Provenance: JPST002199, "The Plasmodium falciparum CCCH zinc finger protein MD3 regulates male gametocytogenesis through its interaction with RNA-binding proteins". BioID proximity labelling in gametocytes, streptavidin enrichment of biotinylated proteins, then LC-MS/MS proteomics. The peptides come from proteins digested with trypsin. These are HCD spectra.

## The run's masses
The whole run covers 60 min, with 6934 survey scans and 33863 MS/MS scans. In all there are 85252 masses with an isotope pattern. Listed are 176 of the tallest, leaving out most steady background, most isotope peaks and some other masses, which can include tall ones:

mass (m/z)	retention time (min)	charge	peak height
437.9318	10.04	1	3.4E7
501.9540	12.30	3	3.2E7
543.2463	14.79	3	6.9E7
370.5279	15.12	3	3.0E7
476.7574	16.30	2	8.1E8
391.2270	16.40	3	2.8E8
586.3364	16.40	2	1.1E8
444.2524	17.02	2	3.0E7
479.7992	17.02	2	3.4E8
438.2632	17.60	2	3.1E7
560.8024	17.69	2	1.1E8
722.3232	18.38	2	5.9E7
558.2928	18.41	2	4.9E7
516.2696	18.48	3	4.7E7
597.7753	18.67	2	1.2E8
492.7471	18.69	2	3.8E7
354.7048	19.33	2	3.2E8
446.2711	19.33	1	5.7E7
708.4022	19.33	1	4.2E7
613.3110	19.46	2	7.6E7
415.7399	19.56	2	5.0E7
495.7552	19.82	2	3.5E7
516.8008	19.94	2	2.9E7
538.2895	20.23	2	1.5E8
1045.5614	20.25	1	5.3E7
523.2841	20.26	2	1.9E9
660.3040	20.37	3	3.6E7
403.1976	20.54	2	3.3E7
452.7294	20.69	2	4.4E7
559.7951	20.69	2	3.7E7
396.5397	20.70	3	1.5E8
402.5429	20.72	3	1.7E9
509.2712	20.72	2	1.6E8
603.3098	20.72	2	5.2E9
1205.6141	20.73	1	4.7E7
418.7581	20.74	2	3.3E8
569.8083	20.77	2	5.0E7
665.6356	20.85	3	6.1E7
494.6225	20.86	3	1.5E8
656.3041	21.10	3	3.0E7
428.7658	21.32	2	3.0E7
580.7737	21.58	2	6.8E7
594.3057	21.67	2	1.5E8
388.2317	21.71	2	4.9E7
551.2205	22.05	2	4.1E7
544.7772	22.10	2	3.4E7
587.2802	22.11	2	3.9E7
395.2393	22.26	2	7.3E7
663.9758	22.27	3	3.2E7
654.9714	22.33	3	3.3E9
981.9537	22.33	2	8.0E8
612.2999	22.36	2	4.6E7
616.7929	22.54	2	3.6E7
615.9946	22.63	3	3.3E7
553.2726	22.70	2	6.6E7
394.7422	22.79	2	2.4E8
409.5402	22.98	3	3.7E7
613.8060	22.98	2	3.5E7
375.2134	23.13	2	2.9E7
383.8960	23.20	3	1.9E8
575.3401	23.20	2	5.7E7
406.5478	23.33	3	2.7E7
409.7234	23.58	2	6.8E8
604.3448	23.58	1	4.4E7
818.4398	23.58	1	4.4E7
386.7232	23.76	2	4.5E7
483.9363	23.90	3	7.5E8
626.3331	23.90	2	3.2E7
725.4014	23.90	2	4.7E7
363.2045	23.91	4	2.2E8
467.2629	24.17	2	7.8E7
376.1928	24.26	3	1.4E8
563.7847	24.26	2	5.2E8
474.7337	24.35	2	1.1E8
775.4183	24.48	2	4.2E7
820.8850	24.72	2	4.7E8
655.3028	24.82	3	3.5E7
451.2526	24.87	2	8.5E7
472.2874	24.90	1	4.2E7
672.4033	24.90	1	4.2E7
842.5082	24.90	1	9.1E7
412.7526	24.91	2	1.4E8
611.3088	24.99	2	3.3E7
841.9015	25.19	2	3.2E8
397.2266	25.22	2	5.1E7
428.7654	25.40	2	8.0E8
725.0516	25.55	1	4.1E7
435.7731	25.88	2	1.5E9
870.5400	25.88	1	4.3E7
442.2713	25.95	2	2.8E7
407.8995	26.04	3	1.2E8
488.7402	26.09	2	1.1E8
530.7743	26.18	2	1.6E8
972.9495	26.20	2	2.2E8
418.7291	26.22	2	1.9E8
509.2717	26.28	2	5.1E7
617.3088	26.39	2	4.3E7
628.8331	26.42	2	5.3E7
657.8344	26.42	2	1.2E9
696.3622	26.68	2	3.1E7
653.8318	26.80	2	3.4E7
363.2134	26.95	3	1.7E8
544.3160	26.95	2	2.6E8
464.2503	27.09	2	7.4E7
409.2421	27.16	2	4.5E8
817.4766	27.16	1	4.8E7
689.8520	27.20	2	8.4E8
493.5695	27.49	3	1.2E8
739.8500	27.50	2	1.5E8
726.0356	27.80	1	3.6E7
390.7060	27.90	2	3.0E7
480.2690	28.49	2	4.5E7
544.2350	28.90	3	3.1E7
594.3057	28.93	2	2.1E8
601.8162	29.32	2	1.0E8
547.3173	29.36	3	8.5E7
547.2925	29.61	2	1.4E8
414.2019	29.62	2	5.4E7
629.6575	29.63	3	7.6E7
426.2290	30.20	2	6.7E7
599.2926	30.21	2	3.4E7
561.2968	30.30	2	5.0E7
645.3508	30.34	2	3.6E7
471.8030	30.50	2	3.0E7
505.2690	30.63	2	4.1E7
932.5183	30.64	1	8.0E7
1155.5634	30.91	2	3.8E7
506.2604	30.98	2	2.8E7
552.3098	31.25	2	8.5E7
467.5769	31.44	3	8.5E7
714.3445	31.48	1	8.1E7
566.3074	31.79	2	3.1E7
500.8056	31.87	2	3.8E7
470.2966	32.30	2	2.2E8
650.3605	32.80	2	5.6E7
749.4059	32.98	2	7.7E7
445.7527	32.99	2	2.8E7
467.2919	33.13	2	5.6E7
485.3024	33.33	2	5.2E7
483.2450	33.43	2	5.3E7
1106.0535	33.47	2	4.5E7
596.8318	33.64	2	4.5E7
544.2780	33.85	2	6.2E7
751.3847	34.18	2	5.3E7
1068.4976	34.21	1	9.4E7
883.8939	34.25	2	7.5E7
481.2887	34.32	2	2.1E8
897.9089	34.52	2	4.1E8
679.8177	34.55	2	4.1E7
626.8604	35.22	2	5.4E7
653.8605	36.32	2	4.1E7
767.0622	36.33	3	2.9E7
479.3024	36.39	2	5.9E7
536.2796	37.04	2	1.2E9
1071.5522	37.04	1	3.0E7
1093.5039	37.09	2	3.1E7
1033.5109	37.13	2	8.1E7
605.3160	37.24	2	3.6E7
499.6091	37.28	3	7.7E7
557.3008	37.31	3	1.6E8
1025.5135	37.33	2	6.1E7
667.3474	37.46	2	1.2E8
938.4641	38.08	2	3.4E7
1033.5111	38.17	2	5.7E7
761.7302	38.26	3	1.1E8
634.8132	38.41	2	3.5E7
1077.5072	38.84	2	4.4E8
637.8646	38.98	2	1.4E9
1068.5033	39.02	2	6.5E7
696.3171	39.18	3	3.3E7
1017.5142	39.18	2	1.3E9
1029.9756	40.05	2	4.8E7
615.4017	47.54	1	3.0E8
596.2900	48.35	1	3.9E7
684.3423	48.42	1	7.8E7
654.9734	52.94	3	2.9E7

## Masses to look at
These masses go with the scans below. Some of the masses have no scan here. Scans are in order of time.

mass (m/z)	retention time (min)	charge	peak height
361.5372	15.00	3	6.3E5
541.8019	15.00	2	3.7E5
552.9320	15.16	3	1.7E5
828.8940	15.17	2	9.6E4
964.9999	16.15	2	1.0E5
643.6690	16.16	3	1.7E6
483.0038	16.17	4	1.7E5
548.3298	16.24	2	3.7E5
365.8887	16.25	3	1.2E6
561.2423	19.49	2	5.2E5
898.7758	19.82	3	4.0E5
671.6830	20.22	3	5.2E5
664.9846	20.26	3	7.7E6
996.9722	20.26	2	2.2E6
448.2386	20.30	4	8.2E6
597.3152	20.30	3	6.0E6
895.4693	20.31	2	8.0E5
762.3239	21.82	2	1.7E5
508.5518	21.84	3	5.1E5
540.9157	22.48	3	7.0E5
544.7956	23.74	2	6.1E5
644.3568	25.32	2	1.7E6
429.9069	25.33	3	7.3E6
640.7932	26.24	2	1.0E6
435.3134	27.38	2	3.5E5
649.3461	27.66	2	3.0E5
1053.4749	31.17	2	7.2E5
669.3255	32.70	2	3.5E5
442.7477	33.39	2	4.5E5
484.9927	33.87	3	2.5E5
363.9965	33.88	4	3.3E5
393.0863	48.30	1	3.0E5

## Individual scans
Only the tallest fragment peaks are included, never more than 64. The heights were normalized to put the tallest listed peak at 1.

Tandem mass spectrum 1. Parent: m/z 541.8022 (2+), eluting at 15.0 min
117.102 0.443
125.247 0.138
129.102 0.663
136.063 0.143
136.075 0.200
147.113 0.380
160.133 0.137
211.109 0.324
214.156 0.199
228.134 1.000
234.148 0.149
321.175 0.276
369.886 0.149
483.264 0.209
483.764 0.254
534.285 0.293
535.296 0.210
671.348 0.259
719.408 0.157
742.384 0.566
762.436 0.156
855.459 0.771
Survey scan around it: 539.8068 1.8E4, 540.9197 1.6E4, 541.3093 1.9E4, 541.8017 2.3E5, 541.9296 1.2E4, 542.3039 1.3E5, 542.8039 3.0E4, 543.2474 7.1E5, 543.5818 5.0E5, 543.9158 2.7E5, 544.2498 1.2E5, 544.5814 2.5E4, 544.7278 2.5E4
Labelled peaks: y1-H2O at 129.102, y1 at 147.113, b2-NH3 at 211.109, b2 at 228.134, y2 at 234.148, y3 at 321.175, y9-H2O^2+ at 483.264, y9-H2O^2+ isotope at 483.764, y5 at 534.285, y6 at 671.348, y7 at 742.384, b7 at 762.436, y8 at 855.459
Potential peptides:
1. VQIAHNVSSK - 0.99

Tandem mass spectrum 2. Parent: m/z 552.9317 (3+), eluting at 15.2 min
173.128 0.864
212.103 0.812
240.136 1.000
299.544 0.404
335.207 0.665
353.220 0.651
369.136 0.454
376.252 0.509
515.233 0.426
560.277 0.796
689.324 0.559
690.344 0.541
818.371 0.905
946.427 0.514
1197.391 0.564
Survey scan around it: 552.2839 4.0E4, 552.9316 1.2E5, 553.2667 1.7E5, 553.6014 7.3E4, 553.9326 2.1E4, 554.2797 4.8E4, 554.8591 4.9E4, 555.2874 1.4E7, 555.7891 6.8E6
Labelled peaks: PN internal at 212.103, b2-H2O at 240.136, b3-H2O at 353.220, y4 at 560.277, y5 at 689.324, y6 at 818.371, y7 at 946.427
Potential peptides:
1. EKLPNEQEEEQQR - 0.90

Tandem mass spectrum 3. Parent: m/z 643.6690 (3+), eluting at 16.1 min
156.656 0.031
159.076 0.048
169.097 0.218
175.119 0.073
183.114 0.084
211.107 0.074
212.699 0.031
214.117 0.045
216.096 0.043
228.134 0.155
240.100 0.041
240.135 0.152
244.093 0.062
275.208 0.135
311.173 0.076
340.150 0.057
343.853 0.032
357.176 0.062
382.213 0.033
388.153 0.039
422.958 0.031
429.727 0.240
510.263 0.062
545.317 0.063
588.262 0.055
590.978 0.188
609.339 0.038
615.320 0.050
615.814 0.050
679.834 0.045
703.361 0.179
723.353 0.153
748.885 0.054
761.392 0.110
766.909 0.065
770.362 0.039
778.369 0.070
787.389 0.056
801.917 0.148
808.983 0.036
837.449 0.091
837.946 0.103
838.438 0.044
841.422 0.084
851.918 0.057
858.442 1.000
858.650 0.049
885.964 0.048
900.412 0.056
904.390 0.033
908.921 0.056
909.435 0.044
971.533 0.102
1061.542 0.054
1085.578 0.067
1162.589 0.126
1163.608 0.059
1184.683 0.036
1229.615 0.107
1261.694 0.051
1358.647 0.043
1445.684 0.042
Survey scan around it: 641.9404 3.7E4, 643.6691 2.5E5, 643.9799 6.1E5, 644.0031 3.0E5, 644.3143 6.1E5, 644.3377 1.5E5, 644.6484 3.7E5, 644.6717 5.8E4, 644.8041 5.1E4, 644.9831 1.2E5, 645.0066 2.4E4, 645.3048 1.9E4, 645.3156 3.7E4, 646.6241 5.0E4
Labelled peaks: b2 at 159.076, a3 at 228.134, y2 at 275.208, y17^3+ at 590.978, y6 at 703.361, y15^2+ at 801.917, y16^2+ at 837.449, y16^2+ isotope at 837.946, y17^2+ at 885.964, y9 at 1061.542, y10 at 1162.589
Potential peptides:
1. SAPAAAAQVTTEKPSEDKK - 0.90

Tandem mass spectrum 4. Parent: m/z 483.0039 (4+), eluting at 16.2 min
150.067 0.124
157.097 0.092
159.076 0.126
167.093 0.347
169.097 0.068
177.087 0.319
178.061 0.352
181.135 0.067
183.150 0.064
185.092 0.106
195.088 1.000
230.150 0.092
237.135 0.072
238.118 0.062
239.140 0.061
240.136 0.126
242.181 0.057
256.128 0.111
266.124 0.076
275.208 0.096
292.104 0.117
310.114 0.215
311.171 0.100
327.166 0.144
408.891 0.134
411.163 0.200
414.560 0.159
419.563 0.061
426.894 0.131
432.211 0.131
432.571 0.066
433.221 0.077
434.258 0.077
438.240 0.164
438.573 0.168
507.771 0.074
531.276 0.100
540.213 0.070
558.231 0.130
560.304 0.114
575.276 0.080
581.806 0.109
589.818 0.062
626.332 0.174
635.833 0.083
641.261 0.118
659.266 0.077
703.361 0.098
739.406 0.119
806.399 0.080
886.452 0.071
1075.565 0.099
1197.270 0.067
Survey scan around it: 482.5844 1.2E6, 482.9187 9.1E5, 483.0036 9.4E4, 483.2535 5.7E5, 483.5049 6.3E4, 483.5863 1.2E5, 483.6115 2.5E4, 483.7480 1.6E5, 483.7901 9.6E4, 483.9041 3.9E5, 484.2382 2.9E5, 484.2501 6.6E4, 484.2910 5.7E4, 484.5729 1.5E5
Same neutral mass as scan 3, in a different charge state and at about the same time. Recurring here: that scan's b2, y2 and y6.
Labelled peaks: b2 at 159.076, b3-H2O at 238.118, b3 at 256.128, y2 at 275.208, b4 at 327.166, y9^2+ at 531.276, y10^2+ at 581.806, y6 at 703.361
Potential peptides:
1. SAPAAAAQVTTEKPSEDKK - 0.90

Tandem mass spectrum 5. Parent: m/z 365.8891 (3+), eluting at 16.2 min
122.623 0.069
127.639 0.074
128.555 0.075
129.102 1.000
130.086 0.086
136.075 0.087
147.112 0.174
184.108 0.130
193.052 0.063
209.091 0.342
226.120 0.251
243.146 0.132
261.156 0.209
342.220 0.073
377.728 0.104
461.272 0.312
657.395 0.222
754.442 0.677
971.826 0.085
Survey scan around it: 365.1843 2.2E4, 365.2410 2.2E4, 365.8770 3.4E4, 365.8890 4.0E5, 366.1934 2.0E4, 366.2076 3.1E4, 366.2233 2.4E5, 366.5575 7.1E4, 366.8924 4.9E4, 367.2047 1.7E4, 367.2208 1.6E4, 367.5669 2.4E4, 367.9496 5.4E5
Labelled peaks: y1-H2O at 129.102, y1-NH3 at 130.086, y1 at 147.112, y2-H2O at 243.146, y2 at 261.156, b3 at 342.220, y7^2+ at 377.728, y4 at 461.272, y6 at 657.395, y7 at 754.442
Potential peptides:
1. VNKPPVTVNK - 0.99

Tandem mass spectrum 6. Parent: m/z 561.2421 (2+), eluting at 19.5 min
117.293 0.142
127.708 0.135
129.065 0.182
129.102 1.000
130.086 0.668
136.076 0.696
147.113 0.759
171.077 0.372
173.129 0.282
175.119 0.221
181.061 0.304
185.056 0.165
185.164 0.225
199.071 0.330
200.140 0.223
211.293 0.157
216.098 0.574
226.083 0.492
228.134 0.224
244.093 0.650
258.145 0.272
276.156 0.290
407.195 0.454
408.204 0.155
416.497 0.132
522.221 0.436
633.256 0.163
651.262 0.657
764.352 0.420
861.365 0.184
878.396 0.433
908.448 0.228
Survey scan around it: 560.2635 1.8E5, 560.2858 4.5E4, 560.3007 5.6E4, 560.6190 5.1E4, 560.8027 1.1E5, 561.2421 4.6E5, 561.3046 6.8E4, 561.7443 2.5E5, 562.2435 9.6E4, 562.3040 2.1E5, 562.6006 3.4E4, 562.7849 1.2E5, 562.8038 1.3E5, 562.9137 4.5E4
Labelled peaks: y1-H2O at 129.102, y1-NH3 at 130.086, y1 at 147.113, NI-CO internal at 200.140, a2 at 216.098, b2-H2O at 226.083, NI internal at 228.134, b2 at 244.093, y2-H2O at 258.145, y2 at 276.156, y3 at 407.195, y4 at 522.221, y5-H2O at 633.256, y5 at 651.262, y6 at 764.352, y7-NH3 at 861.365, y7 at 878.396
Potential peptides:
1. NENIEDMEK - 0.99

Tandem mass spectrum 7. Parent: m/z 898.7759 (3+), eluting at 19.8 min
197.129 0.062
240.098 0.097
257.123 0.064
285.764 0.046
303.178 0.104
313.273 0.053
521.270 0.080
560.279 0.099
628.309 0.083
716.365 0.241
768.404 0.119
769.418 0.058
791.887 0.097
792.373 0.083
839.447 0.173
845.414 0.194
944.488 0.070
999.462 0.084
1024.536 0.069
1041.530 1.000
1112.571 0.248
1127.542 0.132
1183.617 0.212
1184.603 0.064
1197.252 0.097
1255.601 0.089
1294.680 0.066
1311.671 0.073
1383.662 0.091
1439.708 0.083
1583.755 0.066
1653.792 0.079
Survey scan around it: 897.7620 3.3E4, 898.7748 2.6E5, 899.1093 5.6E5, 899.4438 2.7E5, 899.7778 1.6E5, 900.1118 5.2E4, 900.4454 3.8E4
Labelled peaks: PV internal at 197.129, QQ internal at 257.123, y2 at 303.178, y10^2+ at 521.270, y5 at 560.279, b11^2+ at 628.309, y7 at 716.365, b7 at 768.404, b14^2+ at 791.887, b8 at 839.447, y8 at 845.414, y9 at 944.488, b9 at 999.462, y10 at 1041.530, y11 at 1112.571, b10 at 1127.542, y12 at 1183.617, b11 at 1255.601, y13 at 1311.671, b12 at 1383.662, y14 at 1439.708, b15 at 1653.792
Potential peptides:
1. ALRNQANAC(cam)QQQQAAPVEGVAGEQR - 0.99

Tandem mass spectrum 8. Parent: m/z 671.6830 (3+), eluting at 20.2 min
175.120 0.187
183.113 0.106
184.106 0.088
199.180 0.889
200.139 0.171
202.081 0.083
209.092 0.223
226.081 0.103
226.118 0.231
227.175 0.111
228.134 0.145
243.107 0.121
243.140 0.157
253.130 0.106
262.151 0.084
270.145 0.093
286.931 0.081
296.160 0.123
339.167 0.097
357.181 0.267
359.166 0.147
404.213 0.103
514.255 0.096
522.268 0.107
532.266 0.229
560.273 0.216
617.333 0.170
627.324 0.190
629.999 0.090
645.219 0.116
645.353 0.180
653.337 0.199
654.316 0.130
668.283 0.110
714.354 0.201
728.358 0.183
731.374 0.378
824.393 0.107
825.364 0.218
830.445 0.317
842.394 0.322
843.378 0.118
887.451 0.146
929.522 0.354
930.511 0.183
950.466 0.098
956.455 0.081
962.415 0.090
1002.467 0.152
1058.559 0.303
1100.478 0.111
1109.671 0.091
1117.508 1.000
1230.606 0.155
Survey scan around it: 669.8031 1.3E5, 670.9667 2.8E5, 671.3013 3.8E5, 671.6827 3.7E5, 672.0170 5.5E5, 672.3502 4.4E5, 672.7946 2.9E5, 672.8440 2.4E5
Labelled peaks: b2-NH3 at 226.118, b3 at 357.181, y5 at 617.333, y6-NH3 at 714.354, b6 at 728.358, y6 at 731.374, b7-H2O at 824.393, b7-NH3 at 825.364, y7 at 830.445, b7 at 842.394, y8 at 929.522, y9 at 1058.559
Potential peptides:
1. NKNIEENIEVVNNNNKK - 0.99
Looks chimeric with: IIDDNQLQQEK (2+), giving b2 at 227.175, y3 at 404.213, y4 at 532.266, y5 at 645.353, y7 at 887.451, y9 at 1117.508

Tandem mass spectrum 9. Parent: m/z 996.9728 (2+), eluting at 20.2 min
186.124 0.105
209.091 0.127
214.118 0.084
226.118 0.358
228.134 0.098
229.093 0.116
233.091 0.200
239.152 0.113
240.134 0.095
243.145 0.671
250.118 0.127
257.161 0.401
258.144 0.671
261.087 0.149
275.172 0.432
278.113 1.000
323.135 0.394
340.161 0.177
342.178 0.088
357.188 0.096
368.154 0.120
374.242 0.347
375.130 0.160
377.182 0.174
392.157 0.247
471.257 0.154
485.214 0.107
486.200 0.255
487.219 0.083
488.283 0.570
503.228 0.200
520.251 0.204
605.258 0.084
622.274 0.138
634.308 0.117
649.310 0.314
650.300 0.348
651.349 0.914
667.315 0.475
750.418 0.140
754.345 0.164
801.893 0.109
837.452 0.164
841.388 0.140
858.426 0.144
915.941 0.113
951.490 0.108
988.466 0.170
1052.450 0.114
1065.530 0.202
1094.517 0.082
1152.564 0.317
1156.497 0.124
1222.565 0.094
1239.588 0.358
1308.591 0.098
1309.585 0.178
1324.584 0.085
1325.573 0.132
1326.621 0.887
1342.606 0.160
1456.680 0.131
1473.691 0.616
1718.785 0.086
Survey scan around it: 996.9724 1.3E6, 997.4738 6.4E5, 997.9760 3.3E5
Labelled peaks: NV-CO internal at 186.124, NV internal at 214.118, VQ internal at 228.134, NN internal at 229.093, NK internal at 243.145, a2 at 250.118, y2-H2O at 257.161, y2-NH3 at 258.144, b2-NH3 at 261.087, y2 at 275.172, b2 at 278.113, NVQ internal at 342.178, NNK internal at 357.188, y3 at 374.242, b3-NH3 at 375.130, VYN internal at 377.182, b3 at 392.157, y4-NH3 at 471.257, y4 at 488.283, b4-NH3 at 503.228, b4 at 520.251, b11^2+ at 622.274, y5-NH3 at 634.308, b5-H2O at 649.310, b5-NH3 at 650.300, y5 at 651.349, b5 at 667.315, y6 at 750.418, b6 at 754.345, y7 at 837.452, b7 at 841.388, y15^2+ at 858.426, y8 at 951.490, parent-NH3^2+ at 988.466, y9 at 1065.530, y10 at 1152.564, b10 at 1156.497, y11-NH3 at 1222.565, y11 at 1239.588, y12-NH3 at 1309.585, b12-H2O at 1324.584, b12-NH3 at 1325.573, y12 at 1326.621, b12 at 1342.606, y13-NH3 at 1456.680, y13 at 1473.691, b15 at 1718.785
Potential peptides:
1. YNNKFSSSNNSVYNVQK - 0.99

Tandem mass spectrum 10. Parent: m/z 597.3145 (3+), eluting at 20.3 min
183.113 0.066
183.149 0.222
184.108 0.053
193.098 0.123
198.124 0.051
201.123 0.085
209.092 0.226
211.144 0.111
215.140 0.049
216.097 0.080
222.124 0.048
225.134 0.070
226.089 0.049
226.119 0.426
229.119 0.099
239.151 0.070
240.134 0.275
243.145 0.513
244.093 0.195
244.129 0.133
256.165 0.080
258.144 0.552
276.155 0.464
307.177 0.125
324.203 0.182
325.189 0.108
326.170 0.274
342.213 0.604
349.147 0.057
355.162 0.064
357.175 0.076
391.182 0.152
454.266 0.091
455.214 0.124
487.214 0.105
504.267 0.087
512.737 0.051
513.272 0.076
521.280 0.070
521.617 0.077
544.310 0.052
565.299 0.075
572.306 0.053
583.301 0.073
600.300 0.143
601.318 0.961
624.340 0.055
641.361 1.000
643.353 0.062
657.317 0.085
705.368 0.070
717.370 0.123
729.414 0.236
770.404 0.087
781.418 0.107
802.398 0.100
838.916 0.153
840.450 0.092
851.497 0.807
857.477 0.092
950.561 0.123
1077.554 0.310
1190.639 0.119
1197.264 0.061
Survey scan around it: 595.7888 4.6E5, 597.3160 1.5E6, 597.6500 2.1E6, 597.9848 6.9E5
Labelled peaks: a2 at 201.123, b2 at 229.119, y2-H2O at 258.144, y2 at 276.155, PLD internal at 326.170, NEI internal at 357.175, y3 at 391.182, KPLD internal at 454.266, PLDE internal at 455.214, DKNE internal at 487.214, y4 at 504.267, y13^3+ at 521.280, y13^3+ isotope at 521.617, a5 at 572.306, y5-H2O at 583.301, b5 at 600.300, y5 at 601.318, y12^2+ at 717.370, y6 at 729.414, b7 at 770.404, y13^2+ at 781.418, y14^2+ at 838.916, y7-NH3 at 840.450, y7 at 857.477, y9 at 1077.554, y10 at 1190.639
Potential peptides:
1. IDKNEIGYQKPLDEK - 0.99

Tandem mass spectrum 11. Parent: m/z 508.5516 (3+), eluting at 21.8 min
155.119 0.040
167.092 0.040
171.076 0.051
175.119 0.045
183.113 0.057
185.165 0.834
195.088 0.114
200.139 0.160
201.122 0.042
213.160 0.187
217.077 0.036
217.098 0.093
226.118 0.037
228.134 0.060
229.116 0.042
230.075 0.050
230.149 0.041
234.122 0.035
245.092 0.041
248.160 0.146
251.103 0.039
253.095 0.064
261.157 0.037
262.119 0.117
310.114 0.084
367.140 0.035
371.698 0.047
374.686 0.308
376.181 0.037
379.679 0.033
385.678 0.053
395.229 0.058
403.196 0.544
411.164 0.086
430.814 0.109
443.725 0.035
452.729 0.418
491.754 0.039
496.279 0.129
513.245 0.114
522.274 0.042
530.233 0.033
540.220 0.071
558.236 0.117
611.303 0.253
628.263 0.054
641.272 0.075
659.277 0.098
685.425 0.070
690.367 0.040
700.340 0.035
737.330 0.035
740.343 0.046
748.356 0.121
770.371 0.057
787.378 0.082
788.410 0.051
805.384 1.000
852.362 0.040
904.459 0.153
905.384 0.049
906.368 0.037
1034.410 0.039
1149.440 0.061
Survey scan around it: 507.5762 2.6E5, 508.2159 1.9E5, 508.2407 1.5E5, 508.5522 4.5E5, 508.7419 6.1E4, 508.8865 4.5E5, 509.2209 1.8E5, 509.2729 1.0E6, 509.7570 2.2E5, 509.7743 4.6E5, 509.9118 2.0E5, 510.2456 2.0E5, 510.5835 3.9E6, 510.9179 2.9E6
Labelled peaks: a2 at 234.122, b2-NH3 at 245.092, b2 at 262.119, y3 at 376.181, y4 at 513.245, y5 at 628.263, y7 at 905.384, y8 at 1034.410, y9 at 1149.440
Potential peptides:
1. FNIDENYDHNDK - 0.90

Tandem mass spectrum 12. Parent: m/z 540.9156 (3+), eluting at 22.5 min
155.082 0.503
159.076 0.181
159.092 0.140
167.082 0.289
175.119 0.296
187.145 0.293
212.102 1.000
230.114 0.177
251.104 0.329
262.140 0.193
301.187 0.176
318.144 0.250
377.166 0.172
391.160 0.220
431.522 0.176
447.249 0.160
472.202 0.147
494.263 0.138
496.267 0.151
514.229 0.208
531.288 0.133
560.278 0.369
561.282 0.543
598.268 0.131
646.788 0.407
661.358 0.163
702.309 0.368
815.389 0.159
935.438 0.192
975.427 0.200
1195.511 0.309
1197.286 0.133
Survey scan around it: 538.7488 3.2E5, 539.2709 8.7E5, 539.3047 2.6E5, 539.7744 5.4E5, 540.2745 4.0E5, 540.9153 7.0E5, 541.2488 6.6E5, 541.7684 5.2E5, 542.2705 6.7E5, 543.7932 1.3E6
Labelled peaks: PG internal at 155.082, b2 at 159.076, b3-H2O at 212.102, b3 at 230.114, y2 at 262.140, PGY internal at 318.144, y3 at 377.166, y4 at 514.229, y10^2+ at 598.268, y11^2+ at 646.788, y6 at 702.309, y7 at 815.389, y8 at 975.427, y10 at 1195.511
Potential peptides:
1. GTAVPGYC(cam)LSTHDDK - 0.99

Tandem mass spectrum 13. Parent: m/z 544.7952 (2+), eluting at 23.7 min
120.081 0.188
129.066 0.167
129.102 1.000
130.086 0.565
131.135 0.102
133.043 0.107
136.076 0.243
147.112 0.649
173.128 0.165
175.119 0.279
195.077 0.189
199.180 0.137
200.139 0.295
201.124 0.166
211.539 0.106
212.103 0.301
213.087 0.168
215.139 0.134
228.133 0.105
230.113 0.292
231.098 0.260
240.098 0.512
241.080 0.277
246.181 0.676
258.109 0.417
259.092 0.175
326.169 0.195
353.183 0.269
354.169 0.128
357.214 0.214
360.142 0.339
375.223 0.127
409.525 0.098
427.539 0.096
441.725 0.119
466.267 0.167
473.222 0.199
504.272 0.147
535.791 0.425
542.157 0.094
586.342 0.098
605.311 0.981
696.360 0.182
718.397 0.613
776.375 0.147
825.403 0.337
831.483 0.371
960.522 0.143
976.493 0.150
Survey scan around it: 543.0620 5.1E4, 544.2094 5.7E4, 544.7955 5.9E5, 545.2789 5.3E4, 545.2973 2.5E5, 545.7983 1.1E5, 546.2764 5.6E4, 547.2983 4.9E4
Labelled peaks: y1-H2O at 129.102, y1-NH3 at 130.086, y1 at 147.112, TE-H2O internal at 213.087, IT internal at 215.139, a2 at 230.113, TE internal at 231.098, b2-H2O at 240.098, b2-NH3 at 241.080, y2 at 246.181, b2 at 258.109, EE internal at 259.092, b3-H2O at 353.183, b3-NH3 at 354.169, y3-H2O at 357.214, TEE internal at 360.142, y3 at 375.223, b4-H2O at 466.267, ITEE internal at 473.222, y4 at 504.272, parent-H2O^2+ at 535.791, y5 at 605.311, b6-H2O at 696.360, y6 at 718.397, b7-H2O at 825.403, y7 at 831.483, y8 at 960.522
Potential peptides:
1. QEIITEEVK - 0.99

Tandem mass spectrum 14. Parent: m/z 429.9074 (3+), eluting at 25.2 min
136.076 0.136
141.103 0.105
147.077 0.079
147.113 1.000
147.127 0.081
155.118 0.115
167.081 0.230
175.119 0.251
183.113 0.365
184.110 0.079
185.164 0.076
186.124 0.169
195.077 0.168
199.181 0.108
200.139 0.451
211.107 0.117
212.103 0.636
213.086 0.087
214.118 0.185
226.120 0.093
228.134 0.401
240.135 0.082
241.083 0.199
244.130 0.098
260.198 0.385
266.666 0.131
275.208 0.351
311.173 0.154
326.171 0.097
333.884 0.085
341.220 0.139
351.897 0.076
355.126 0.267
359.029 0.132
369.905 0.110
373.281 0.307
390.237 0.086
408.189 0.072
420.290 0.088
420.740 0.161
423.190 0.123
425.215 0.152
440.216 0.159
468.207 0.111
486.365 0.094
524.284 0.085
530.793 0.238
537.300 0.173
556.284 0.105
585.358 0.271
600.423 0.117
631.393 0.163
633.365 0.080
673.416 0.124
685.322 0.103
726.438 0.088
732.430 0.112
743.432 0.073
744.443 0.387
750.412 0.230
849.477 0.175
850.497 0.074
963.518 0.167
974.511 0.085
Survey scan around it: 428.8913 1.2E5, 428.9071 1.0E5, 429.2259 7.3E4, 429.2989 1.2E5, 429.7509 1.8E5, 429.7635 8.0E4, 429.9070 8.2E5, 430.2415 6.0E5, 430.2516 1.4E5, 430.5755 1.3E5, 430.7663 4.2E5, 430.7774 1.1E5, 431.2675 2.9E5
Labelled peaks: y1 at 147.113, a2 at 200.139, b2-NH3 at 211.107, b2 at 228.134, y2 at 275.208, PNV internal at 311.173, y3 at 390.237, NPNV internal at 425.215, PNVNV internal at 524.284, y9^2+ at 530.793, y4 at 537.300, y6 at 750.412, y7 at 849.477, y8 at 963.518
Potential peptides:
1. INPNVNVFDKK - 0.99

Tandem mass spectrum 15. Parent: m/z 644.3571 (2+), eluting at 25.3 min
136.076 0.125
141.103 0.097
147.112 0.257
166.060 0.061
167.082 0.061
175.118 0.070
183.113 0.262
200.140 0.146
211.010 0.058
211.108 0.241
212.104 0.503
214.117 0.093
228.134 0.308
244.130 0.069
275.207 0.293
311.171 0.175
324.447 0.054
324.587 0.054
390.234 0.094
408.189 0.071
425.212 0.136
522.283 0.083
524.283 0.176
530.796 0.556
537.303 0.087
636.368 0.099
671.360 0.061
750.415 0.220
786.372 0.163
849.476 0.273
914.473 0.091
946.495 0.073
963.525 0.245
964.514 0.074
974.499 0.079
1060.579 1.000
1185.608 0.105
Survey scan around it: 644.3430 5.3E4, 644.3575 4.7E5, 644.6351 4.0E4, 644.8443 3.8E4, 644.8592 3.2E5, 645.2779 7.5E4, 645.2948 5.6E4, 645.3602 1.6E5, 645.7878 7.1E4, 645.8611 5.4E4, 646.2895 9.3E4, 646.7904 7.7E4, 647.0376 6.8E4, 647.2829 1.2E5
The same neutral mass as scan 14, in a different charge state and at about the same time. The peaks in common include that scan's y1, y2, y3, y4, y6, y7, y8 and y9^2+.
Labelled peaks: y1 at 147.112, a2 at 200.140, b2-NH3 at 211.108, NP internal at 212.104, NV internal at 214.117, b2 at 228.134, DK internal at 244.130, y2 at 275.207, PNV internal at 311.171, y3 at 390.234, NPNV internal at 425.212, y9-NH3^2+ at 522.283, PNVNV internal at 524.283, y9^2+ at 530.796, y4 at 537.303, y5 at 636.368, y6 at 750.415, y7 at 849.476, y8-NH3 at 946.495, y8 at 963.525, y9 at 1060.579
Potential peptides:
1. INPNVNVFDKK - 0.99

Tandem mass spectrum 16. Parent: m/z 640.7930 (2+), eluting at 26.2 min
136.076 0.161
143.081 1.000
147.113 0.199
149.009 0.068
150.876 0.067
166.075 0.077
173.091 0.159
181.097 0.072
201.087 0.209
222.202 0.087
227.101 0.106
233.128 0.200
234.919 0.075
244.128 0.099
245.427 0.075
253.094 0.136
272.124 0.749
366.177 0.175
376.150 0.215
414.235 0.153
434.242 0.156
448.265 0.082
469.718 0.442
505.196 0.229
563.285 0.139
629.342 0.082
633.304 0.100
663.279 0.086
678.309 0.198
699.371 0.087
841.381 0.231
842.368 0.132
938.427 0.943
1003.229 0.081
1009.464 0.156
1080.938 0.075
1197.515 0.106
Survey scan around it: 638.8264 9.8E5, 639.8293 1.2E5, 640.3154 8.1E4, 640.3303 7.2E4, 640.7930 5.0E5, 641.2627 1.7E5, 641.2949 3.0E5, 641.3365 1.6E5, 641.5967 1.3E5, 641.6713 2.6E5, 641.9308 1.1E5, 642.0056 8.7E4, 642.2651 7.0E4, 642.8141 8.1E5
Labelled peaks: imm Y at 136.076, b2 at 143.081, y1 at 147.113, AE-CO internal at 173.091, AE internal at 201.087, a3 at 244.128, b3 at 272.124, PYD internal at 376.150, y3 at 434.242, y7^2+ at 469.718, PYDE internal at 505.196, y4 at 563.285, y5 at 678.309, y6 at 841.381, y7 at 938.427, y8 at 1009.464
Potential peptides:
1. AAEAPYDEWTK - 0.99

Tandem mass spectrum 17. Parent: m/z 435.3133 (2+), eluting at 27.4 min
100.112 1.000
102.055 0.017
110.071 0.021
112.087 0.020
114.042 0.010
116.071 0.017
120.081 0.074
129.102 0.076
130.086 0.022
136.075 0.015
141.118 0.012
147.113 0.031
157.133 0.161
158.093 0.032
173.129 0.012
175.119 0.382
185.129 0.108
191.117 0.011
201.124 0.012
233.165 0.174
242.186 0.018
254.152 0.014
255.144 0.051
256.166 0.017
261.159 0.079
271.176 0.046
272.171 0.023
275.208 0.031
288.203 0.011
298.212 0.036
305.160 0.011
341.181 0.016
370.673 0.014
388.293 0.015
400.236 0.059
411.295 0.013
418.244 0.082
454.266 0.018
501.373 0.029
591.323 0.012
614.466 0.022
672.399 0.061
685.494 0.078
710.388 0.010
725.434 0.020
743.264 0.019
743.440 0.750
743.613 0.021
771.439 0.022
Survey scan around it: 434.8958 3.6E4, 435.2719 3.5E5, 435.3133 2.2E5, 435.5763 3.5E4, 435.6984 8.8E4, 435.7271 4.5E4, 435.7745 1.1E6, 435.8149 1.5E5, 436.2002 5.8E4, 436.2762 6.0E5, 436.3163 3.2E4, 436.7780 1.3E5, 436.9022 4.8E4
Labelled peaks: y1-H2O at 129.102, y1-NH3 at 130.086, y1 at 147.113, a2 at 157.133, b2 at 185.129, b3 at 256.166, y2 at 275.208, y3 at 388.293, y4 at 501.373, y5 at 614.466, y6 at 685.494
Potential peptides:
1. ALAILIKK - 0.90

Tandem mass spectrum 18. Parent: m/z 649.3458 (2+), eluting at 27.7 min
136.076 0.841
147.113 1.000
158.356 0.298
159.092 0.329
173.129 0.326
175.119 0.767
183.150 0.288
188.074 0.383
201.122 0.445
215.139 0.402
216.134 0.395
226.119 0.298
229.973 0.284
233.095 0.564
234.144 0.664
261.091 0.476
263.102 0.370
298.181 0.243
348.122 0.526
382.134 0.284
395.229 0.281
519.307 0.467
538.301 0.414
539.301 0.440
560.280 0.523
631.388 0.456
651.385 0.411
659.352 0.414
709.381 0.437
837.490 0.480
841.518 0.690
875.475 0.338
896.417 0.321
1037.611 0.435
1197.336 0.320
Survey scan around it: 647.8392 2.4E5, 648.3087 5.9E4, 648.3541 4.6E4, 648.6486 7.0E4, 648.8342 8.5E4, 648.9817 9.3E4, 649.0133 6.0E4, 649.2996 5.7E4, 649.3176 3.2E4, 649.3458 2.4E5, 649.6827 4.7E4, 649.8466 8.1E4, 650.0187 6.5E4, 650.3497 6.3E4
Labelled peaks: y1 at 147.113, y2-H2O at 216.134, a2 at 233.095, y2 at 234.144, b2 at 261.091, b3 at 348.122, y9^2+ at 519.307, y6 at 709.381, y7 at 837.490, y9 at 1037.611
Potential peptides:
1. MESLKTNFLSK - 0.99

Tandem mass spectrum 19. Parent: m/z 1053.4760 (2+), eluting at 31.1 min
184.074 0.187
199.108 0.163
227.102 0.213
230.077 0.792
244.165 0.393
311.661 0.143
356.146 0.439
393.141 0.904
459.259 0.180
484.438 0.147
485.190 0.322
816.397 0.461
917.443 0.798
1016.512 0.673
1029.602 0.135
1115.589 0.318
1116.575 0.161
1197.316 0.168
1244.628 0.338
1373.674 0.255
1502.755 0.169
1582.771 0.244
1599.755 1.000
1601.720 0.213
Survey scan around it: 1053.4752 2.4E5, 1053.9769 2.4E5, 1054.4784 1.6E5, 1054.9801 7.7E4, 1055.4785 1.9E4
Labelled peaks: TP internal at 199.108, PE internal at 227.102, b2 at 230.077, y2 at 244.165, PEE internal at 356.146, b3 at 393.141, y4 at 459.259, PEEE internal at 485.190, y7 at 816.397, y8 at 917.443, y9 at 1016.512, y10 at 1115.589, y11 at 1244.628, y12 at 1373.674, y14 at 1599.755
Potential peptides:
1. NDYNPEEEVVTGNWNTPK - 0.99

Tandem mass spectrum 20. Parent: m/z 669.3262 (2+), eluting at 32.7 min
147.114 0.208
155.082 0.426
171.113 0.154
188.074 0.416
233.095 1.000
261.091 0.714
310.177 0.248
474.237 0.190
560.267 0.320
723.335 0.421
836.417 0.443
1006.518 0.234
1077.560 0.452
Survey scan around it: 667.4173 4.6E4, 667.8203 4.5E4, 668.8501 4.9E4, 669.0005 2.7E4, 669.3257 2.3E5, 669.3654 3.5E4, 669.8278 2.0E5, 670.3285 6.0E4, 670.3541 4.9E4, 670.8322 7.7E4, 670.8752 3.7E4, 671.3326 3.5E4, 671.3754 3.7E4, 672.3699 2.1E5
Labelled peaks: y1 at 147.114, GI internal at 171.113, a2 at 233.095, b2 at 261.091, y2 at 310.177, y4 at 560.267, y5 at 723.335, y6 at 836.417, y8 at 1006.518, y9 at 1077.560
Potential peptides:
1. MEAGIIYSYYK - 0.99

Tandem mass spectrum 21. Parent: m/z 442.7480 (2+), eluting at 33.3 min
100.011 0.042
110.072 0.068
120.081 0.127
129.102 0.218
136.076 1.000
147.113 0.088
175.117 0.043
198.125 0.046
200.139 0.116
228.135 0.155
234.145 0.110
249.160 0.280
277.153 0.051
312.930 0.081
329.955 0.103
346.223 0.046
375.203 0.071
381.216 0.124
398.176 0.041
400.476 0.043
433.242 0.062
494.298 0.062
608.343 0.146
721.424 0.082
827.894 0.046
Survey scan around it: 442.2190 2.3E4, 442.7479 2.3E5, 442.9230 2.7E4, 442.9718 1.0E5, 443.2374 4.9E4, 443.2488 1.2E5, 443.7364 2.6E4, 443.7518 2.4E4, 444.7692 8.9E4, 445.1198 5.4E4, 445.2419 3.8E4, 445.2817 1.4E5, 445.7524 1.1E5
Labelled peaks: imm F at 120.081, y1-H2O at 129.102, imm Y at 136.076, y1 at 147.113, LN-CO internal at 200.139, LN internal at 228.135, y2 at 234.145, a2 at 249.160, b2 at 277.153, NLF internal at 375.203, y3 at 381.216, y4 at 494.298, y5 at 608.343, y6 at 721.424
Potential peptides:
1. YLNLFSK - 0.95

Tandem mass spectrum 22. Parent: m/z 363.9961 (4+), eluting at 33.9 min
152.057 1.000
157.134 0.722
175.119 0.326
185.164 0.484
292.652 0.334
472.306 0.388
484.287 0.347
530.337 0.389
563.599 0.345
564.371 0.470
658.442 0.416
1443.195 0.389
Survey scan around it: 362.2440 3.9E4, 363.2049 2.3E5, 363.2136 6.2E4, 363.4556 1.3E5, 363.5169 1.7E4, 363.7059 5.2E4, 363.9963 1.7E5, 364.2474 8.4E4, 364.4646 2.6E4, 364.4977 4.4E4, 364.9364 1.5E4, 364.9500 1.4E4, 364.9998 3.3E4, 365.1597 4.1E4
Labelled peaks: y1 at 175.119, a2 at 185.164, y9^2+ at 472.306, y5 at 530.337, y11^2+ at 564.371, y6 at 658.442
Potential peptides:
1. VIIALTAIKGIGKR - 0.90

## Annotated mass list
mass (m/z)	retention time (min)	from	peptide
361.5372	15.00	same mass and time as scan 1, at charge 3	VQIAHNVSSK
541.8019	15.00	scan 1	VQIAHNVSSK
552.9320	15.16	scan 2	EKLPNEQEEEQQR
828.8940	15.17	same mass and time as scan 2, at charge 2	EKLPNEQEEEQQR
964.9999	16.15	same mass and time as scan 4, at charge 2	SAPAAAAQVTTEKPSEDKK
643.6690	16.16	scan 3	SAPAAAAQVTTEKPSEDKK
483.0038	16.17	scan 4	SAPAAAAQVTTEKPSEDKK
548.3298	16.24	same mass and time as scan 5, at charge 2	VNKPPVTVNK
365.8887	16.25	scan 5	VNKPPVTVNK
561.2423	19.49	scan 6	NENIEDMEK
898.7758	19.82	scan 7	ALRNQANAC(cam)QQQQAAPVEGVAGEQR
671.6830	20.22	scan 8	NKNIEENIEVVNNNNKK
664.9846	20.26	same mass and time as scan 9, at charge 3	YNNKFSSSNNSVYNVQK
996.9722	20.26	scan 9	YNNKFSSSNNSVYNVQK
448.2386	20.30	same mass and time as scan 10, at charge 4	IDKNEIGYQKPLDEK
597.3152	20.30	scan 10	IDKNEIGYQKPLDEK
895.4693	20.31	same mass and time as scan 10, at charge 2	IDKNEIGYQKPLDEK
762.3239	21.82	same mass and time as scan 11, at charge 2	FNIDENYDHNDK
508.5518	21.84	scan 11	FNIDENYDHNDK
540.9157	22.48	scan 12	GTAVPGYC(cam)LSTHDDK
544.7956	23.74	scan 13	QEIITEEVK
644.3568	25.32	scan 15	INPNVNVFDKK
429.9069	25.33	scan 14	INPNVNVFDKK
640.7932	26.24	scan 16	AAEAPYDEWTK
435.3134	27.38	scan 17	ALAILIKK
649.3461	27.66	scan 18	MESLKTNFLSK
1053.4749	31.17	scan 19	NDYNPEEEVVTGNWNTPK
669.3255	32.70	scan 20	MEAGIIYSYYK
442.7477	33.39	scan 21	YLNLFSK
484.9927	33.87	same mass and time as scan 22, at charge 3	VIIALTAIKGIGKR
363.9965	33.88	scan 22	VIIALTAIKGIGKR
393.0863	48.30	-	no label